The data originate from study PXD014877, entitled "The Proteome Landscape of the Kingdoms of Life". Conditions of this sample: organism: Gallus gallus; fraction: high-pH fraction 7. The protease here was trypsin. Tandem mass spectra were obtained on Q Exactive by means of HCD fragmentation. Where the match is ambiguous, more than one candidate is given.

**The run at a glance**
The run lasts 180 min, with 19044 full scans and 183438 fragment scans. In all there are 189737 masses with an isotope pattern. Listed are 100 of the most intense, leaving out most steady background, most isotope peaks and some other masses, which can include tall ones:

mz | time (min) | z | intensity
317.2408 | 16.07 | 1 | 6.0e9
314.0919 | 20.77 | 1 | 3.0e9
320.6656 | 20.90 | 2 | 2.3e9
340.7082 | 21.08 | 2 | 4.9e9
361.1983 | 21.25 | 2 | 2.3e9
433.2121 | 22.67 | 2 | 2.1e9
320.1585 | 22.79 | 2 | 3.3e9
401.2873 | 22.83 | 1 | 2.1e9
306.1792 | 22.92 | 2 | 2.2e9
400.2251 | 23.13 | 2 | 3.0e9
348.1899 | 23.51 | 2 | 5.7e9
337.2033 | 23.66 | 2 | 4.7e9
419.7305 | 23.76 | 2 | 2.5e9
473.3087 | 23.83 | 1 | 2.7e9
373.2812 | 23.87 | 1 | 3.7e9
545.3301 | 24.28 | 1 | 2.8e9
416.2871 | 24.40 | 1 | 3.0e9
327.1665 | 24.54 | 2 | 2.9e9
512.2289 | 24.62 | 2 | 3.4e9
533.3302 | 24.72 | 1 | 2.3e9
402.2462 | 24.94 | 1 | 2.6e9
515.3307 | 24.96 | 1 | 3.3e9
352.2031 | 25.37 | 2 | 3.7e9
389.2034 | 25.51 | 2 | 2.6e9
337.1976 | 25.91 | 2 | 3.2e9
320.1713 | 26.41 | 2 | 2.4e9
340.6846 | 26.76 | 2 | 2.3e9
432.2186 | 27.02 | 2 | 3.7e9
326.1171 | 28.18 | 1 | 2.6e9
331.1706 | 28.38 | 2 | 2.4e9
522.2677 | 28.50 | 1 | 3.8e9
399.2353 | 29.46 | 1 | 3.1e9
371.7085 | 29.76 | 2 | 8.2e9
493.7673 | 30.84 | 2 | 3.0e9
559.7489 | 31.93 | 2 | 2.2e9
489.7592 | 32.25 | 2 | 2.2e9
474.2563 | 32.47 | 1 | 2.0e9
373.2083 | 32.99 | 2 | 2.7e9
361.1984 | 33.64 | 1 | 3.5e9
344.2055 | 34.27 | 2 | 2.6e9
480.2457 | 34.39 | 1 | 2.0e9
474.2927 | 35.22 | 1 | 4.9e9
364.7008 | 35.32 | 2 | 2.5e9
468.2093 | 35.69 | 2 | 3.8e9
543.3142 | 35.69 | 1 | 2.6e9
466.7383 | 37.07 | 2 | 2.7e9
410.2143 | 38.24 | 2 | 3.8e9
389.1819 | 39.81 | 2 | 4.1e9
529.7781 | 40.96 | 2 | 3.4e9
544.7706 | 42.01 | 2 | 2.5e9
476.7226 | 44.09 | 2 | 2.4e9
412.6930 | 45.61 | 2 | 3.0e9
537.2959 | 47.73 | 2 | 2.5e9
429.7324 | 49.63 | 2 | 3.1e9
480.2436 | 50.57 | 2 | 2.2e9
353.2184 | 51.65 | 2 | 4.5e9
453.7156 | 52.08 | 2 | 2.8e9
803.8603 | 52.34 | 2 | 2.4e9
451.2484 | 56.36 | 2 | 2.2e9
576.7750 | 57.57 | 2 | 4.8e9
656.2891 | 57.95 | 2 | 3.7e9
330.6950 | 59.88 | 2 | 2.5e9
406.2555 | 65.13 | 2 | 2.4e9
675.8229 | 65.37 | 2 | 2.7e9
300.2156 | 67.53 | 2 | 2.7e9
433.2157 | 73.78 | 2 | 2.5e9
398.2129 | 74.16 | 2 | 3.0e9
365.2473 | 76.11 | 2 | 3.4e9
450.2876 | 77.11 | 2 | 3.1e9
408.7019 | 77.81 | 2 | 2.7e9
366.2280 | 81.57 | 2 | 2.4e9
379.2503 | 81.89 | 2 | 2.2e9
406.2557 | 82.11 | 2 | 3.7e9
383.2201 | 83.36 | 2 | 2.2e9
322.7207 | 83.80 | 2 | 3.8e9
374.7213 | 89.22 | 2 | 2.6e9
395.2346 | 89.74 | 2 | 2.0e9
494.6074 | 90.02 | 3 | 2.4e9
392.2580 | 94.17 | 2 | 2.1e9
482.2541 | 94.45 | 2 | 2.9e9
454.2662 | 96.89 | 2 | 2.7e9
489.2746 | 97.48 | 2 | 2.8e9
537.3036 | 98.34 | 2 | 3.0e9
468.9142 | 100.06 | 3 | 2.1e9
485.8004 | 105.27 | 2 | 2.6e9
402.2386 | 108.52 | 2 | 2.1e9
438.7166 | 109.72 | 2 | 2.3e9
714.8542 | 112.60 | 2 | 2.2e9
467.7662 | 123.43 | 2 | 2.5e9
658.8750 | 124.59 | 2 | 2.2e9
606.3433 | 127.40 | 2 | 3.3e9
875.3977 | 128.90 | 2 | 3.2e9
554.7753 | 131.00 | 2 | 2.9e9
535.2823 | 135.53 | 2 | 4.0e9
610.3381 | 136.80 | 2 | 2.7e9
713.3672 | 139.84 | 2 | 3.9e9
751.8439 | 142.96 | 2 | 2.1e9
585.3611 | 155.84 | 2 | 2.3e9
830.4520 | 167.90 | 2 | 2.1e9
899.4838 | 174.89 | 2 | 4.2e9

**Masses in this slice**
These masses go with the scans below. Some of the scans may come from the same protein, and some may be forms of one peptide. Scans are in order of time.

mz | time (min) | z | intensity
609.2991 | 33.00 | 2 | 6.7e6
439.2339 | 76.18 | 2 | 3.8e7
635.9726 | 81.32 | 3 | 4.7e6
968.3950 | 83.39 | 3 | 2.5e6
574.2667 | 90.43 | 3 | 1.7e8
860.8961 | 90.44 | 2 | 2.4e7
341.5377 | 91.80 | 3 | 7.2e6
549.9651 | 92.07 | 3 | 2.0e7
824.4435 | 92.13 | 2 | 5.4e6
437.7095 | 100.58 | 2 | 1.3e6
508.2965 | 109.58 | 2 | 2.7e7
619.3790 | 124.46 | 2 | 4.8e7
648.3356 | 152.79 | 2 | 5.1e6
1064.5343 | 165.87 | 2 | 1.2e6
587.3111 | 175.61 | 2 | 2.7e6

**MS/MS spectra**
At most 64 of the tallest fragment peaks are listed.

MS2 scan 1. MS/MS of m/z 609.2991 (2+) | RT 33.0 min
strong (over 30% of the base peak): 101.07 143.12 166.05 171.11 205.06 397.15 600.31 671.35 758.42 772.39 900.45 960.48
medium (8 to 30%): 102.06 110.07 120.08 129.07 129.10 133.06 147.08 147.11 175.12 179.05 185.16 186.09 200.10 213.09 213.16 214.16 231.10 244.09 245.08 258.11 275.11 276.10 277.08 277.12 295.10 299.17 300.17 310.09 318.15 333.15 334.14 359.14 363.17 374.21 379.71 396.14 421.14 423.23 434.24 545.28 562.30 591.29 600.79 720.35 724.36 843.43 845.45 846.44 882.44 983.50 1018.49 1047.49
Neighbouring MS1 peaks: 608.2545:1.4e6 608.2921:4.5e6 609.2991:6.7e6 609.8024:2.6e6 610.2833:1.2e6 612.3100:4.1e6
Proposed peptide: AVM[Oxidation]GATAPEAQR
Match probability: 99%
From: Protrudin (ZFYVE27, Q5ZL36)
Labelled peaks:
101.07	imm. Q
102.06	imm. E
143.12	a2
171.11	b2
175.12	y1
276.10	internal M[Oxidation]GA
318.15	b3
374.21	y3
600.31	y5
600.79	prec-NH3²⁺
671.35	y6
772.39	y7
843.43	y8
882.44	y9-H2O
900.45	y9
983.50	y10-CH4SO
1047.49	y10

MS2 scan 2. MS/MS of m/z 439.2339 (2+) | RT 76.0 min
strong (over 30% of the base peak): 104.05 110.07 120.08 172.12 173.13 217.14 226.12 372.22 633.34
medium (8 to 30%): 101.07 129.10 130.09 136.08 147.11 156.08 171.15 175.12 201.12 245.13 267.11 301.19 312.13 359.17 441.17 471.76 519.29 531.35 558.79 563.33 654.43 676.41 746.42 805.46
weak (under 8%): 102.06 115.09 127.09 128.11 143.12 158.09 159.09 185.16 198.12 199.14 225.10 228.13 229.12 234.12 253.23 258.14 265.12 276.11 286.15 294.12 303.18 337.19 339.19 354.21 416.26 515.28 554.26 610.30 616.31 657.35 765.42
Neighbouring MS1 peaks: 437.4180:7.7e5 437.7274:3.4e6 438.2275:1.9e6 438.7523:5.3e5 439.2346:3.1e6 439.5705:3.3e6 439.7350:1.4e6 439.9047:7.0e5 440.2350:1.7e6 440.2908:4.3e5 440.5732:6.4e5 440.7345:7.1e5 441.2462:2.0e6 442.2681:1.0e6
Proposed peptide: MINFPQK
Match probability: 99%
From: Protein YIPF3 (YIPF3, Q5F384)
Labelled peaks:
101.07	imm. Q
104.05	imm. M
120.08	imm. F
129.10	y1-H2O
130.09	y1-NH3
147.11	y1
217.14	a2
245.13	b2
258.14	y2-NH3
354.21	y3-H2O
359.17	b3
372.22	y3
519.29	y4
616.31	y5-NH3
633.34	y5
746.42	y6

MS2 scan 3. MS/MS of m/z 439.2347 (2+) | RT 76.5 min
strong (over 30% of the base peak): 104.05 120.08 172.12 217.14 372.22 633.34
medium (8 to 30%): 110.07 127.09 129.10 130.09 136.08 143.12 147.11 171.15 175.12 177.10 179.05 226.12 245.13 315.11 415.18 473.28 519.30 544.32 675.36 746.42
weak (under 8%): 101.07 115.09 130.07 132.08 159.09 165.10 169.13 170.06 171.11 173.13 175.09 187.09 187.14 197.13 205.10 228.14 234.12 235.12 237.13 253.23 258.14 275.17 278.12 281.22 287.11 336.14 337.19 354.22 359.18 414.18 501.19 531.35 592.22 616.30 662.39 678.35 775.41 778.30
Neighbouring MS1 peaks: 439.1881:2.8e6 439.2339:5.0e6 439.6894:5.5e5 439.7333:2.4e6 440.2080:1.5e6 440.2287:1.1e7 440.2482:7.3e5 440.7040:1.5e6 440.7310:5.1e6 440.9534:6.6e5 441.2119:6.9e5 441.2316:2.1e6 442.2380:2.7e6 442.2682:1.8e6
Same precursor as scan 2 and at about the same time. Recurring here: scan 2's b2, b3, y1, y3, y4, y5 and y6.
Proposed peptide: MINFPQK
Match probability: 95%
From: Protein YIPF3 (YIPF3, Q5F384)
Labelled peaks:
101.07	imm. Q
104.05	imm. M
120.08	imm. F
129.10	y1-H2O
130.09	y1-NH3
147.11	y1
217.14	a2
226.12	internal PQ
228.14	internal IN
245.13	b2
258.14	y2-NH3
275.17	y2
354.22	y3-H2O
359.18	b3
372.22	y3
519.30	y4
616.30	y5-NH3
633.34	y5
746.42	y6

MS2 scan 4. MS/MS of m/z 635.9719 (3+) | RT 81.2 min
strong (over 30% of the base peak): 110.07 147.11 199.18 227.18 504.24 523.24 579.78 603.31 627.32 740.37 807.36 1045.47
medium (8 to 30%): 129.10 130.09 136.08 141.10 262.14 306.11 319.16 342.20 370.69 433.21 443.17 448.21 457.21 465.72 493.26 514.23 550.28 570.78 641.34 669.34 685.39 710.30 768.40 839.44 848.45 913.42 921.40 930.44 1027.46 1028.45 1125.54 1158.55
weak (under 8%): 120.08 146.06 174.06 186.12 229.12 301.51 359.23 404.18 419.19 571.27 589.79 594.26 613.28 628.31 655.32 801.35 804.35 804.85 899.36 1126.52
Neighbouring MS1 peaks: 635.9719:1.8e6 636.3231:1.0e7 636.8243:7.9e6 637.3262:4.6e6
Proposed peptide: K[Carbamidomethyl]LSALDYHNPGGFNC[Carbamidomethyl]R
Match probability: 85%
From: RNA transcription, translation and transport factor protein (CLE7, Q90706)
Labelled peaks:
110.07	imm. H
120.08	imm. F
136.08	imm. Y
141.10	b2-H2O²⁺
404.18	y7²⁺
493.26	b8²⁺
550.28	b9²⁺
589.79	b10-H2O²⁺
627.32	b11²⁺
685.39	b6
710.30	y6
804.35	y14²⁺
804.85	y14²⁺ iso1
807.36	y7
848.45	b7
921.40	y8

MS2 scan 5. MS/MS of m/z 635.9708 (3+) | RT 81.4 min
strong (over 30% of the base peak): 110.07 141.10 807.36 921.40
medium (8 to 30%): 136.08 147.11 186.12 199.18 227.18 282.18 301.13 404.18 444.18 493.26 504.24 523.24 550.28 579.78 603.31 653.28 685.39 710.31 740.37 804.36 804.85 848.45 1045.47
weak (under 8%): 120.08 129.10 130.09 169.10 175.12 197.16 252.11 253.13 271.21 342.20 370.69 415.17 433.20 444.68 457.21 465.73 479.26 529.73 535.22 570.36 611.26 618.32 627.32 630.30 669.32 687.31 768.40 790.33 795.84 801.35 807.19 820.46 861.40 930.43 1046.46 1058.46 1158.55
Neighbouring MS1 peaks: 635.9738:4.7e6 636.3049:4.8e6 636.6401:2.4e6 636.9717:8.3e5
Same precursor as scan 4 and at about the same time. Recurring here: that scan's b8²⁺, b9²⁺, b11²⁺, y6, y7, y7²⁺, y8 and y14²⁺.
Proposed peptide: K[Carbamidomethyl]LSALDYHNPGGFNC[Carbamidomethyl]R
Match probability: 85%
Also possible: [Carbamidomethyl]-KLSALDYHNPGGFNC[Carbamidomethyl]R (prob. 5%)
The peaks do not settle the modification site.
From: RNA transcription, translation and transport factor protein (CLE7, Q90706)
Labelled peaks (best match):
110.07	imm. H
120.08	imm. F
136.08	imm. Y
141.10	b2-H2O²⁺
175.12	y1
252.11	internal HN
271.21	a2
282.18	b2-NH3
301.13	internal YH
404.18	y7²⁺
415.17	internal YHN
493.26	b8²⁺
529.73	y9²⁺
550.28	b9²⁺
570.36	b5
611.26	y10²⁺
627.32	b11²⁺
630.30	prec-NH3³⁺
653.28	y5
685.39	b6
710.31	y6
790.33	y7-NH3
795.84	y14-NH3²⁺
804.36	y14²⁺
807.36	y7
820.46	a7
848.45	b7
921.40	y8
1058.46	y9

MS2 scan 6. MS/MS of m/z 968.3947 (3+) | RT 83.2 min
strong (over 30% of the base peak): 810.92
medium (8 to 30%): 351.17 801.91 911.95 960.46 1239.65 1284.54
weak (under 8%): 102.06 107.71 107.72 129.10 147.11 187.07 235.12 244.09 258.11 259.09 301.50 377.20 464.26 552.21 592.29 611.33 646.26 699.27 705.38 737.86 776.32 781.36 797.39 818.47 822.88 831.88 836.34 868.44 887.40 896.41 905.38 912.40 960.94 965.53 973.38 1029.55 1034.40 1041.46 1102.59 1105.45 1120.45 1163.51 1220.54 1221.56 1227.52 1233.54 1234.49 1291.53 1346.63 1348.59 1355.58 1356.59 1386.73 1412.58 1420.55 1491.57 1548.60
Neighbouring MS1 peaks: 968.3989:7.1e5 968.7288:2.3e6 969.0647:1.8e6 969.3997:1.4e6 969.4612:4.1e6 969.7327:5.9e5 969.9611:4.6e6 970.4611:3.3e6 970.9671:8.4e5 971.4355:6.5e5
Proposed peptide: MKEEEEEEAEGEAGAGGEEDGEFLGM[Oxidation]K
Match probability: 99%
From: Protein YIPF3 (YIPF3, Q5F384)
Labelled peaks:
102.06	imm. E
129.10	y1-H2O
147.11	y1
244.09	internal GGE
258.11	internal AEG
351.17	y3
464.26	y4
611.33	y5
646.26	b11²⁺
776.32	b6
797.39	y7
912.40	y8
1034.40	b8
1041.46	y9
1105.45	b9
1120.45	y22-NH3²⁺
1227.52	y11
1234.49	b10
1284.54	y12
1355.58	y13
1420.55	b12
1491.57	b13
1548.60	b14

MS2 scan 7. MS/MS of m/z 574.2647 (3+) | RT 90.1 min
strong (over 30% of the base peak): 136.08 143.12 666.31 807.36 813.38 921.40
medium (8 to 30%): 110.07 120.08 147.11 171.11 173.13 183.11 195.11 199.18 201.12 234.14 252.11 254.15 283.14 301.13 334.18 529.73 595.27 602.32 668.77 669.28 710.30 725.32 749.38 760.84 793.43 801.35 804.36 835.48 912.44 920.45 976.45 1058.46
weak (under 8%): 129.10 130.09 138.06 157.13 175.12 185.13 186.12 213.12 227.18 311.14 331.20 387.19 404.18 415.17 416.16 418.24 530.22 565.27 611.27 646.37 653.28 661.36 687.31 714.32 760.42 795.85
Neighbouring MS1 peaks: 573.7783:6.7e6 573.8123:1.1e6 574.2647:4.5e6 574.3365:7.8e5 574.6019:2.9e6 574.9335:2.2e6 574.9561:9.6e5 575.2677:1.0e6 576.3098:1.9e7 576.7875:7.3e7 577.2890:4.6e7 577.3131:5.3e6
Relative to scan 5, the neutral mass is about 185.12 Da lighter. Recurring here: that scan's y6, y7, y7²⁺, y8, y9, y9²⁺, y10²⁺ and y14²⁺.
Proposed peptide: LSALDYHNPGGFNC[Carbamidomethyl]R
Match probability: 99%
From: RNA transcription, translation and transport factor protein (CLE7, Q90706)
Labelled peaks:
110.07	imm. H
120.08	imm. F
136.08	imm. Y
157.13	internal AL-CO
173.13	a2
175.12	y1
183.11	b2-H2O
185.13	internal AL
201.12	b2
252.11	internal HN
254.15	b3-H2O
301.13	internal YH
404.18	y7²⁺
415.17	internal YHN
416.16	internal DYH
529.73	y9²⁺
611.27	y10²⁺
653.28	y5
668.77	y11²⁺
710.30	y6
725.32	y12²⁺
760.84	y13²⁺
795.85	y14-NH3²⁺
804.36	y14²⁺
807.36	y7
921.40	y8
1058.46	y9
Likely interfering peptide: GIYFADM[Oxidation]VSK [z=2] - y1 147.11, b2 171.11, y2 234.14, b3 334.18, y5 595.27, y6 666.31, y7 813.38, y8 976.45

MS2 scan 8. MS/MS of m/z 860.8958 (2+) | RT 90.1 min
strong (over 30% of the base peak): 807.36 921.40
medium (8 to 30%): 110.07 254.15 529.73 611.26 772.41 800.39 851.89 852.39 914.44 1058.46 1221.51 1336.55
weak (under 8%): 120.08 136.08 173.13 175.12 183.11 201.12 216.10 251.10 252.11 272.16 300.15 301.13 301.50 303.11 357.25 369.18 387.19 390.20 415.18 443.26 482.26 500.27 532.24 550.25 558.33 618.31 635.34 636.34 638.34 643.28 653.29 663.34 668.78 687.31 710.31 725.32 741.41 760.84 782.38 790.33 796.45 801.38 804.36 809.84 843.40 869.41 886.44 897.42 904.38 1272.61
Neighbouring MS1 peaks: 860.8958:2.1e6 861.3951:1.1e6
Same neutral mass as scan 7, in a different charge state and at about the same time. Shared peaks include that scan's y8, y9, y9²⁺, y10²⁺, y11²⁺, y12²⁺, y13²⁺ and y14²⁺.
Proposed peptide: LSALDYHNPGGFNC[Carbamidomethyl]R
Match probability: 99%
From: RNA transcription, translation and transport factor protein (CLE7, Q90706)
Labelled peaks:
110.07	imm. H
120.08	imm. F
136.08	imm. Y
173.13	a2
175.12	y1
183.11	b2-H2O
201.12	b2
252.11	internal HN
254.15	b3-H2O
272.16	b3
300.15	internal ALD
301.13	internal YH
387.19	internal SALD
415.18	internal YHN
482.26	b5-H2O
500.27	b5
529.73	y9²⁺
611.26	y10²⁺
635.34	a6
653.29	y5
663.34	b6
668.78	y11²⁺
710.31	y6
725.32	y12²⁺
760.84	y13²⁺
782.38	b7-H2O
790.33	y7-NH3
800.39	b7
804.36	y14²⁺
807.36	y7
851.89	prec-H2O²⁺
852.39	prec-NH3²⁺
886.44	a8
897.42	b8-NH3
904.38	y8-NH3
914.44	b8
921.40	y8
1058.46	y9
1221.51	y10
1272.61	b12
1336.55	y11

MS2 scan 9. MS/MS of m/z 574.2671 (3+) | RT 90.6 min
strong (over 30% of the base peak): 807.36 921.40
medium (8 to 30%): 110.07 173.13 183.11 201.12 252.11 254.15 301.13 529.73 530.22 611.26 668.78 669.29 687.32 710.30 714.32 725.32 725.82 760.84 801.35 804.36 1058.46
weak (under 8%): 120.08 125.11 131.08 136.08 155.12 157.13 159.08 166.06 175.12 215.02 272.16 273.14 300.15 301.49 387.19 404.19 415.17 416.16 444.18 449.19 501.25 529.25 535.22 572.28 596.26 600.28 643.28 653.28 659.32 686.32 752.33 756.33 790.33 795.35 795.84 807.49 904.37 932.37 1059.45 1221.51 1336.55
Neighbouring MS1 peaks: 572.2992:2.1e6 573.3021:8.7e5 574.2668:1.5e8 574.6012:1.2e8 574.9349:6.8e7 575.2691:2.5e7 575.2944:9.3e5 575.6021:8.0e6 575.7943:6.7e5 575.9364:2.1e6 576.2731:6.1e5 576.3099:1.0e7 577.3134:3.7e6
Same neutral mass as scan 8, at another charge and at about the same time. Recurring here: scan 8's y9, y9²⁺, y10²⁺, y11, y11²⁺, y12²⁺, y13²⁺ and y14²⁺.
Proposed peptide: LSALDYHNPGGFNC[Carbamidomethyl]R
Match probability: 99%
From: RNA transcription, translation and transport factor protein (CLE7, Q90706)
Labelled peaks:
110.07	imm. H
120.08	imm. F
131.08	internal SA-CO
136.08	imm. Y
159.08	internal SA
173.13	a2
175.12	y1
183.11	b2-H2O
201.12	b2
252.11	internal HN
254.15	b3-H2O
272.16	b3
273.14	internal YH-CO
300.15	internal ALD
301.13	internal YH
387.19	internal SALD
404.19	y7²⁺
415.17	internal YHN
416.16	internal DYH
449.19	y3
529.73	y9²⁺
596.26	y4
611.26	y10²⁺
653.28	y5
668.78	y11²⁺
710.30	y6
725.32	y12²⁺
725.82	y12²⁺ iso1
752.33	y13-NH3²⁺
760.84	y13²⁺
790.33	y7-NH3
795.35	y14-H2O²⁺
795.84	y14-NH3²⁺
804.36	y14²⁺
807.36	y7
904.37	y8-NH3
921.40	y8
1058.46	y9
1336.55	y11

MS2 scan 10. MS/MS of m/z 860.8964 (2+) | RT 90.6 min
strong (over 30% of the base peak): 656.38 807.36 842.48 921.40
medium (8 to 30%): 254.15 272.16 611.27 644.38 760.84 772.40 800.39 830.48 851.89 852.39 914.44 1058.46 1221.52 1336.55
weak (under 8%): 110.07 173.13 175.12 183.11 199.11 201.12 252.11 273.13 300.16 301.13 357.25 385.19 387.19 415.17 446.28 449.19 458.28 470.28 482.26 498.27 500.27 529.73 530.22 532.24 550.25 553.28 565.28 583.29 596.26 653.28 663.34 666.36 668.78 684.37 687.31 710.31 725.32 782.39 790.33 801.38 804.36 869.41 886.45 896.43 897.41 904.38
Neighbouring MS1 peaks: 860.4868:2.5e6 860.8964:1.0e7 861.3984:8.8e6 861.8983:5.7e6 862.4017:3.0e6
Same precursor as scan 8. Shared peaks include scan 8's y9²⁺, y10, y10²⁺, y11, y11²⁺, y12²⁺, y13²⁺ and y14²⁺.
Proposed peptide: LSALDYHNPGGFNC[Carbamidomethyl]R
Match probability: 99%
From: RNA transcription, translation and transport factor protein (CLE7, Q90706)
Labelled peaks:
110.07	imm. H
173.13	a2
175.12	y1
183.11	b2-H2O
201.12	b2
252.11	internal HN
254.15	b3-H2O
272.16	b3
273.13	internal YH-CO
300.16	internal ALD
301.13	internal YH
387.19	internal SALD
415.17	internal YHN
449.19	y3
482.26	b5-H2O
500.27	b5
529.73	y9²⁺
596.26	y4
611.27	y10²⁺
663.34	b6
668.78	y11²⁺
710.31	y6
725.32	y12²⁺
760.84	y13²⁺
772.40	a7
782.39	b7-H2O
790.33	y7-NH3
800.39	b7
804.36	y14²⁺
807.36	y7
851.89	prec-H2O²⁺
852.39	prec-NH3²⁺
886.45	a8
896.43	b8-H2O
897.41	b8-NH3
904.38	y8-NH3
914.44	b8
921.40	y8
1058.46	y9
1221.52	y10
1336.55	y11

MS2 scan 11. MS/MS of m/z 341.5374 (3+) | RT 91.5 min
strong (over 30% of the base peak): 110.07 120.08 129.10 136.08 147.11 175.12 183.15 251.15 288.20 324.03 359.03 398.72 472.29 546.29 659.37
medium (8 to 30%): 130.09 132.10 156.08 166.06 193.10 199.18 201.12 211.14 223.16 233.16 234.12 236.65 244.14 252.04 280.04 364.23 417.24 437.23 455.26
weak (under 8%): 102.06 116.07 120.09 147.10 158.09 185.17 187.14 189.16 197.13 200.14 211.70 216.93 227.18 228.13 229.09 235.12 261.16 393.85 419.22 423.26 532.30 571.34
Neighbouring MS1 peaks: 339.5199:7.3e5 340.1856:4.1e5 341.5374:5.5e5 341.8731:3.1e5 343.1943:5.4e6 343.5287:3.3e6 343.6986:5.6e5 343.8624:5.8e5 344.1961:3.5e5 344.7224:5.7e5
Proposed peptide: LLHIEELR
Match probability: 98%
From: RNA transcription, translation and transport factor protein (CLE7, Q90706)
Labelled peaks:
102.06	imm. E
110.07	imm. H
158.09	y1-NH3
175.12	y1
199.18	a2
227.18	b2
288.20	y2
364.23	b3
398.72	y6²⁺
417.24	y3
455.26	y7²⁺
546.29	y4
659.37	y5

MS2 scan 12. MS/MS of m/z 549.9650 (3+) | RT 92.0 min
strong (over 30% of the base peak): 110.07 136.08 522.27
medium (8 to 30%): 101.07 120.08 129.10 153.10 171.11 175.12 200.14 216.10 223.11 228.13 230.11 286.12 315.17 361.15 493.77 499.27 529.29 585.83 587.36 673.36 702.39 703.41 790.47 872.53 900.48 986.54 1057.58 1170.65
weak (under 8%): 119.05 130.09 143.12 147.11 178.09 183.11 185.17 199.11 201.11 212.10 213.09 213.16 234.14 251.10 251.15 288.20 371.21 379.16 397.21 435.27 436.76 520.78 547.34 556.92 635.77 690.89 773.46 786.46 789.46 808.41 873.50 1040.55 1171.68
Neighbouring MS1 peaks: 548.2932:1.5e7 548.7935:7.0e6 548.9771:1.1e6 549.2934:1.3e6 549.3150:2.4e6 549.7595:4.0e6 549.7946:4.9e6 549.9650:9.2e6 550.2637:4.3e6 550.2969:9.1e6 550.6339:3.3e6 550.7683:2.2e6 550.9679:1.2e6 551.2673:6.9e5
Proposed peptide: YSQVLANGLDNK[Carbamidomethyl]LR
Match probability: 75%
From: Small ribosomal subunit protein uS13 (RPS18, P62269, Homo sapiens), if the peptide is right
Labelled peaks:
101.07	imm. Q
136.08	imm. Y
175.12	y1
223.11	a2
251.10	b2
288.20	y2
315.17	internal SQV
361.15	b3-H2O
379.16	b3
436.76	y7²⁺
493.77	y8²⁺
520.78	y9-NH3²⁺
529.29	y9²⁺
585.83	y10²⁺
587.36	y4
690.89	y12-NH3²⁺
702.39	y5
986.54	y8
1040.55	y9-NH3
1057.58	y9
1170.65	y10

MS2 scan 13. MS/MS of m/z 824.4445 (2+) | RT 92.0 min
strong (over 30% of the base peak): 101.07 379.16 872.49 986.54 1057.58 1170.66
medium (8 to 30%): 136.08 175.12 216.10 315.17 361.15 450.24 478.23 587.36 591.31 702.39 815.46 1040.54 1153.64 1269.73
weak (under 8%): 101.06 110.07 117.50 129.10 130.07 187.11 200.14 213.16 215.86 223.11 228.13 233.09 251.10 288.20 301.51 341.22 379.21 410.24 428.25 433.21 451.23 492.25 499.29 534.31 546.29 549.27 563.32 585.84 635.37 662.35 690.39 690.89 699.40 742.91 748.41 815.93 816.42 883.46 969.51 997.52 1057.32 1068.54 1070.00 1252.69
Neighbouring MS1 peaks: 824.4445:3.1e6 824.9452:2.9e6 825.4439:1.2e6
Proposed peptide: YSQVLANGLDNK[Carbamidomethyl]LR
Match probability: 75%
From: Small ribosomal subunit protein uS13 (RPS18, P62269, Homo sapiens), if the peptide is right
Labelled peaks:
101.07	imm. Q
136.08	imm. Y
175.12	y1
200.14	internal QV-CO
213.16	internal VL
216.10	internal SQ
223.11	a2
228.13	internal QV
233.09	b2-H2O
251.10	b2
288.20	y2
315.17	internal SQV
341.22	internal QVL
361.15	b3-H2O
379.16	b3
428.25	internal SQVL
450.24	a4
478.23	b4
563.32	a5
585.84	y10²⁺
587.36	y4
591.31	b5
635.37	y11²⁺
662.35	b6
690.39	y12-H2O²⁺
690.89	y12-H2O²⁺ iso1
699.40	y12²⁺
702.39	y5
742.91	y13²⁺
815.93	prec-NH3²⁺
872.49	y7
969.51	y8-NH3
986.54	y8
1040.54	y9-NH3
1057.58	y9
1153.64	y10-NH3
1170.66	y10
1252.69	y11-NH3
1269.73	y11

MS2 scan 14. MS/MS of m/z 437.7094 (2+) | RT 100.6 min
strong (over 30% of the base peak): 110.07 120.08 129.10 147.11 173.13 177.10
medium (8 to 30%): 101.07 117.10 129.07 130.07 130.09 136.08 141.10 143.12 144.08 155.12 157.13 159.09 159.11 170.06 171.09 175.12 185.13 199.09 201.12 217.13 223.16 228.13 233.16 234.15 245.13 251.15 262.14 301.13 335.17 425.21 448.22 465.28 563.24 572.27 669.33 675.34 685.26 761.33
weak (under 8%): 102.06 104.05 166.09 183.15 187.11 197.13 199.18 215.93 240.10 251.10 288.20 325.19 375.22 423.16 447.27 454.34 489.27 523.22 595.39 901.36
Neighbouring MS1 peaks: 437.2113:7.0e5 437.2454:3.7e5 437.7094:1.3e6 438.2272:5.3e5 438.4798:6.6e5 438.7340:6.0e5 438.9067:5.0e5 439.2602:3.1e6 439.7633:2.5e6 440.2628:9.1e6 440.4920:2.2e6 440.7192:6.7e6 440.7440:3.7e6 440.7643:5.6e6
Proposed peptide: no confident match

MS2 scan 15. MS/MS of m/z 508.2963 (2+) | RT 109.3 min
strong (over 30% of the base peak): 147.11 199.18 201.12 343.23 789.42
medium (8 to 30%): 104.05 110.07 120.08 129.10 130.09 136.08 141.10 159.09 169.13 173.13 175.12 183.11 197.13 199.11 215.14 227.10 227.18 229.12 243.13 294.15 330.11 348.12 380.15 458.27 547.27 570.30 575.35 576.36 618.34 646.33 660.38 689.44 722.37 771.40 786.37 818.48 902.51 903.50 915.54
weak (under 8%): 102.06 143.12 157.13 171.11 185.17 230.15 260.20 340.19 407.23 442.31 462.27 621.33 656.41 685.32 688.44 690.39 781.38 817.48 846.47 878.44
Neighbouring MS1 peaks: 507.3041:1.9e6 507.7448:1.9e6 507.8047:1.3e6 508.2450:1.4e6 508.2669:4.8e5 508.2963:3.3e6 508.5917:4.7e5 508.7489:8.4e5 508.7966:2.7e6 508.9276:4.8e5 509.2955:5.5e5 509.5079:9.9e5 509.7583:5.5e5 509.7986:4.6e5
Proposed peptide: LLESMVPVK
Match probability: 99%
From: Protein YIPF3 (YIPF3, Q5F384)
Labelled peaks:
102.06	imm. E
104.05	imm. M
129.10	y1-H2O
130.09	y1-NH3
147.11	y1
199.18	a2
227.18	b2
330.11	internal ESM-H2O
343.23	y3
348.12	internal ESM
660.38	y6
771.40	y7-H2O
789.42	y7
902.51	y8
Likely interfering peptide: VPEIISSIR [z=2] - y1 175.12, b2 197.13, y4 462.27, y5 575.35, y6 688.44, y7 817.48

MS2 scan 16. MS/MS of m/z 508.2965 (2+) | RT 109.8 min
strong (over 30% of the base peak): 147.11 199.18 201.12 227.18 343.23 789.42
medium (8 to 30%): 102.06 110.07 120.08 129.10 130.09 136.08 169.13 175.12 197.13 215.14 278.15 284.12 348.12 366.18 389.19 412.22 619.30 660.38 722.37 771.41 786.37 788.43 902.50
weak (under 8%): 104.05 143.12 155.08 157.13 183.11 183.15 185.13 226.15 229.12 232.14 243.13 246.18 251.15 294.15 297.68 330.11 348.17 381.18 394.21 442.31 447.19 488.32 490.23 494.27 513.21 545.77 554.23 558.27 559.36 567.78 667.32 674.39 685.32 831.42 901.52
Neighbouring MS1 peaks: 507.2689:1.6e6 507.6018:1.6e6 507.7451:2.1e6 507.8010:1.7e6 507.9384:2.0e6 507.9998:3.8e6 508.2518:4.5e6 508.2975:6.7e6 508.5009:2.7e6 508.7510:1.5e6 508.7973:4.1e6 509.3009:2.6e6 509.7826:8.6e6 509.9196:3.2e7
Same precursor as scan 15. Shared peaks include that scan's b2, y1, y3, y6, y7 and y8.
Proposed peptide: LLESMVPVK
Match probability: 99%
From: Protein YIPF3 (YIPF3, Q5F384)
Labelled peaks:
102.06	imm. E
104.05	imm. M
129.10	y1-H2O
130.09	y1-NH3
147.11	y1
169.13	internal VP-CO
197.13	internal VP
199.18	a2
215.14	internal LE-CO
227.18	b2
243.13	internal LE
246.18	y2
330.11	internal ESM-H2O
343.23	y3
348.12	internal ESM
442.31	y4
447.19	internal ESMV
660.38	y6
771.41	y7-H2O
789.42	y7
902.50	y8

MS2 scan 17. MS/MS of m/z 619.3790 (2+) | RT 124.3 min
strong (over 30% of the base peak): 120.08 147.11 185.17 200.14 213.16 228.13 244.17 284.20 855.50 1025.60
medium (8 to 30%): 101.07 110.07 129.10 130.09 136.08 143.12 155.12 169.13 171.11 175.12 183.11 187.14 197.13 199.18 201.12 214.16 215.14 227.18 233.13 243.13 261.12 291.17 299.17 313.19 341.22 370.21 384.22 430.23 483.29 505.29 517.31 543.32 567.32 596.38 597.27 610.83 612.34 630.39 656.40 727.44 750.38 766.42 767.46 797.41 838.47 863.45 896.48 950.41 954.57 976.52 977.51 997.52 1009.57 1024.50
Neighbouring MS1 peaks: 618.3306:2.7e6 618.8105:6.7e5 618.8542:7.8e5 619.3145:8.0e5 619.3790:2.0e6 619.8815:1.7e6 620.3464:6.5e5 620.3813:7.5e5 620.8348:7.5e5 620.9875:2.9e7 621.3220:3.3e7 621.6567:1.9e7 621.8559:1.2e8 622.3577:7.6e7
Proposed peptide: IVAVQAIIADPK
Match probability: 99%
From: RNA transcription, translation and transport factor protein (CLE7, Q90706)
Labelled peaks:
101.07	imm. Q
129.10	y1-H2O
130.09	y1-NH3
147.11	y1
185.17	a2
213.16	b2
244.17	y2
284.20	b3
299.17	internal AVQ
313.19	internal QAI
370.21	internal AVQA
430.23	y4
543.32	y5
656.40	y6
727.44	y7
838.47	y8-NH3
855.50	y8
954.57	y9
1025.60	y10

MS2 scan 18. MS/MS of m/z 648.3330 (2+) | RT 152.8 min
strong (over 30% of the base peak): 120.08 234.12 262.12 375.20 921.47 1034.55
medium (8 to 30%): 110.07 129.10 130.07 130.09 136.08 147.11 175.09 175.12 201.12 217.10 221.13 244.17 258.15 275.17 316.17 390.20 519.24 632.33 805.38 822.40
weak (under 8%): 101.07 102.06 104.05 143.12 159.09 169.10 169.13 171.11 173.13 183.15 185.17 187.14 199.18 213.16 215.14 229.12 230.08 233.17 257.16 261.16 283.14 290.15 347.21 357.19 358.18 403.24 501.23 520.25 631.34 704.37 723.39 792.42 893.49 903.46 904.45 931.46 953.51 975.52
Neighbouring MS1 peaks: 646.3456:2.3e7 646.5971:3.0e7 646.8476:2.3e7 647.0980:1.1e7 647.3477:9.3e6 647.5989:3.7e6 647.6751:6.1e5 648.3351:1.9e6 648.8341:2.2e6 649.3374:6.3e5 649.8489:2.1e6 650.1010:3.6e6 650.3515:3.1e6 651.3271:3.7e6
Proposed peptide: NFIVW[Trp->Kynurenin]LEDQK
Match probability: 90%
From: RNA transcription, translation and transport factor protein (CLE7, Q90706)
Labelled peaks:
101.07	imm. Q
102.06	imm. E
120.08	imm. F
129.10	y1-H2O
130.09	y1-NH3
147.11	y1
159.09	imm. W
185.17	internal IV-CO
213.16	internal IV
233.17	internal FI-CO
234.12	a2
257.16	y2-H2O
258.15	y2-NH3
261.16	internal FI
262.12	b2
275.17	y2
290.15	internal VW[Trp->Kynurenin]
347.21	a3
357.19	b3-H2O
358.18	b3-NH3
375.20	b3
390.20	y3
403.24	internal IVW[Trp->Kynurenin]
501.23	y4-H2O
519.24	y4
632.33	y5
805.38	y6-NH3
822.40	y6
903.46	y7-H2O
904.45	y7-NH3
921.47	y7
1034.55	y8

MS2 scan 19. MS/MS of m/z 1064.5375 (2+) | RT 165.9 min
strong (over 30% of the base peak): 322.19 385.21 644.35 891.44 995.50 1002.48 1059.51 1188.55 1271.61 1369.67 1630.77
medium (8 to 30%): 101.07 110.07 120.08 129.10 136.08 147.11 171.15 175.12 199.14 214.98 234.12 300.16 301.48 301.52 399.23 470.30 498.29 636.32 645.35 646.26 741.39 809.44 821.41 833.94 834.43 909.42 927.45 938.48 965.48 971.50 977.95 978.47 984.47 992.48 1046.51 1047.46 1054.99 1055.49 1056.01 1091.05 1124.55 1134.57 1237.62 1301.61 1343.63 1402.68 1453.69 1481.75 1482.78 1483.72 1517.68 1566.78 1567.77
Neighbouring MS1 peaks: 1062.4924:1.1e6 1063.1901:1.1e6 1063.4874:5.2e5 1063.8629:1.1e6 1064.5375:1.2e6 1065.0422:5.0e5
Proposed peptide: VVEGILDTLEGPNM[Oxidation]PPFQR
Match probability: 99%
From: Protein YIPF3 (YIPF3, Q5F384)
Labelled peaks:
101.07	imm. Q
120.08	imm. F
171.15	a2
175.12	y1
199.14	b2
300.16	internal EGI
385.21	b4
399.23	internal VEGI
470.30	a5
498.29	b5
644.35	y5
809.44	b8-H2O
938.48	y8-CH4SO
965.48	y17²⁺
995.50	y9-CH4SO
1002.48	y8
1056.01	prec-NH3²⁺
1059.51	y9
1124.55	y10-CH4SO
1188.55	y10
1301.61	y11
1402.68	y12
1517.68	y13
1566.78	y14-CH4SO
1630.77	y14

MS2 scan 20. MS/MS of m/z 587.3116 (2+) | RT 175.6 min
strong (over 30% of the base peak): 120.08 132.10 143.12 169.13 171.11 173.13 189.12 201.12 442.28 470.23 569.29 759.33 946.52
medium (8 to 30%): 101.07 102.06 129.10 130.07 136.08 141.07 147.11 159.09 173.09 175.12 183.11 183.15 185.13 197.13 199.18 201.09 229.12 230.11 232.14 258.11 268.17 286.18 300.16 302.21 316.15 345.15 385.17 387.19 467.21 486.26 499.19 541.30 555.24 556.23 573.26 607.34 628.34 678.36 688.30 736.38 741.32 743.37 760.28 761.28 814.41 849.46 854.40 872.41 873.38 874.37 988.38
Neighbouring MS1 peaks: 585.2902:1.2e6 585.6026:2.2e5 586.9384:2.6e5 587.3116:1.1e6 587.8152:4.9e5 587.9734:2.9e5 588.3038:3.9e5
Proposed peptide: QETVDWLLGL
Match probability: 99%
From: RNA transcription, translation and transport factor protein (CLE7, Q90706)
Labelled peaks:
101.07	a1
102.06	imm. E
132.10	y1
159.09	imm. W
171.11	y2-H2O
189.12	y2
230.11	a2
258.11	b2
302.21	y3
316.15	internal TVD
555.24	b5-H2O
556.23	b5-NH3
573.26	b5
741.32	b6-H2O
759.33	b6
854.40	b7-H2O
872.41	b7

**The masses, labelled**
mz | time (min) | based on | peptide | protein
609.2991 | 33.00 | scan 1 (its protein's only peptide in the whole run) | AVM[Oxidation]GATAPEAQR | ZFYVE27 (rests on one peptide)
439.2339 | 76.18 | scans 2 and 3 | MINFPQK | YIPF3
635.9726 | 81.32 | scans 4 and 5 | K[Carbamidomethyl]LSALDYHNPGGFNC[Carbamidomethyl]R | CLE7
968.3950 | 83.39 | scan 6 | MKEEEEEEAEGEAGAGGEEDGEFLGM[Oxidation]K | YIPF3
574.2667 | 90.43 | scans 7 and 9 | LSALDYHNPGGFNC[Carbamidomethyl]R | CLE7
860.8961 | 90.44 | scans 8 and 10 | LSALDYHNPGGFNC[Carbamidomethyl]R | CLE7
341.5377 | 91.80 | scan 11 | LLHIEELR | CLE7
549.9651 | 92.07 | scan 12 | YSQVLANGLDNK[Carbamidomethyl]LR (uncertain) | RPS18, if the peptide is right
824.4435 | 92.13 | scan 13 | YSQVLANGLDNK[Carbamidomethyl]LR (uncertain) | RPS18, if the peptide is right
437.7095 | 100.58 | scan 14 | unknown | -
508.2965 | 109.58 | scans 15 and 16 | LLESMVPVK | YIPF3
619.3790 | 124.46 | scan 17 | IVAVQAIIADPK | CLE7
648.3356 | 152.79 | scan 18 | NFIVW[Trp->Kynurenin]LEDQK | CLE7
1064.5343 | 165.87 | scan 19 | VVEGILDTLEGPNM[Oxidation]PPFQR | YIPF3
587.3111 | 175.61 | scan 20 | QETVDWLLGL | CLE7

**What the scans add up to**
- Scans 2, 3, 6, 15, 16 and 19: 4 peptides of Protein YIPF3 (YIPF3, Q5F384). These scans cover residues 52-78, 128-143 and 294-312 of its 336 residues.
- Scans 4, 5, 7, 8, 9, 10, 11, 17, 18 and 20: 6 peptides of RNA transcription, translation and transport factor protein (CLE7, Q90706). These scans cover residues 5-20, 27-36, 77-86, 201-208 and 218-229 of its 239 residues.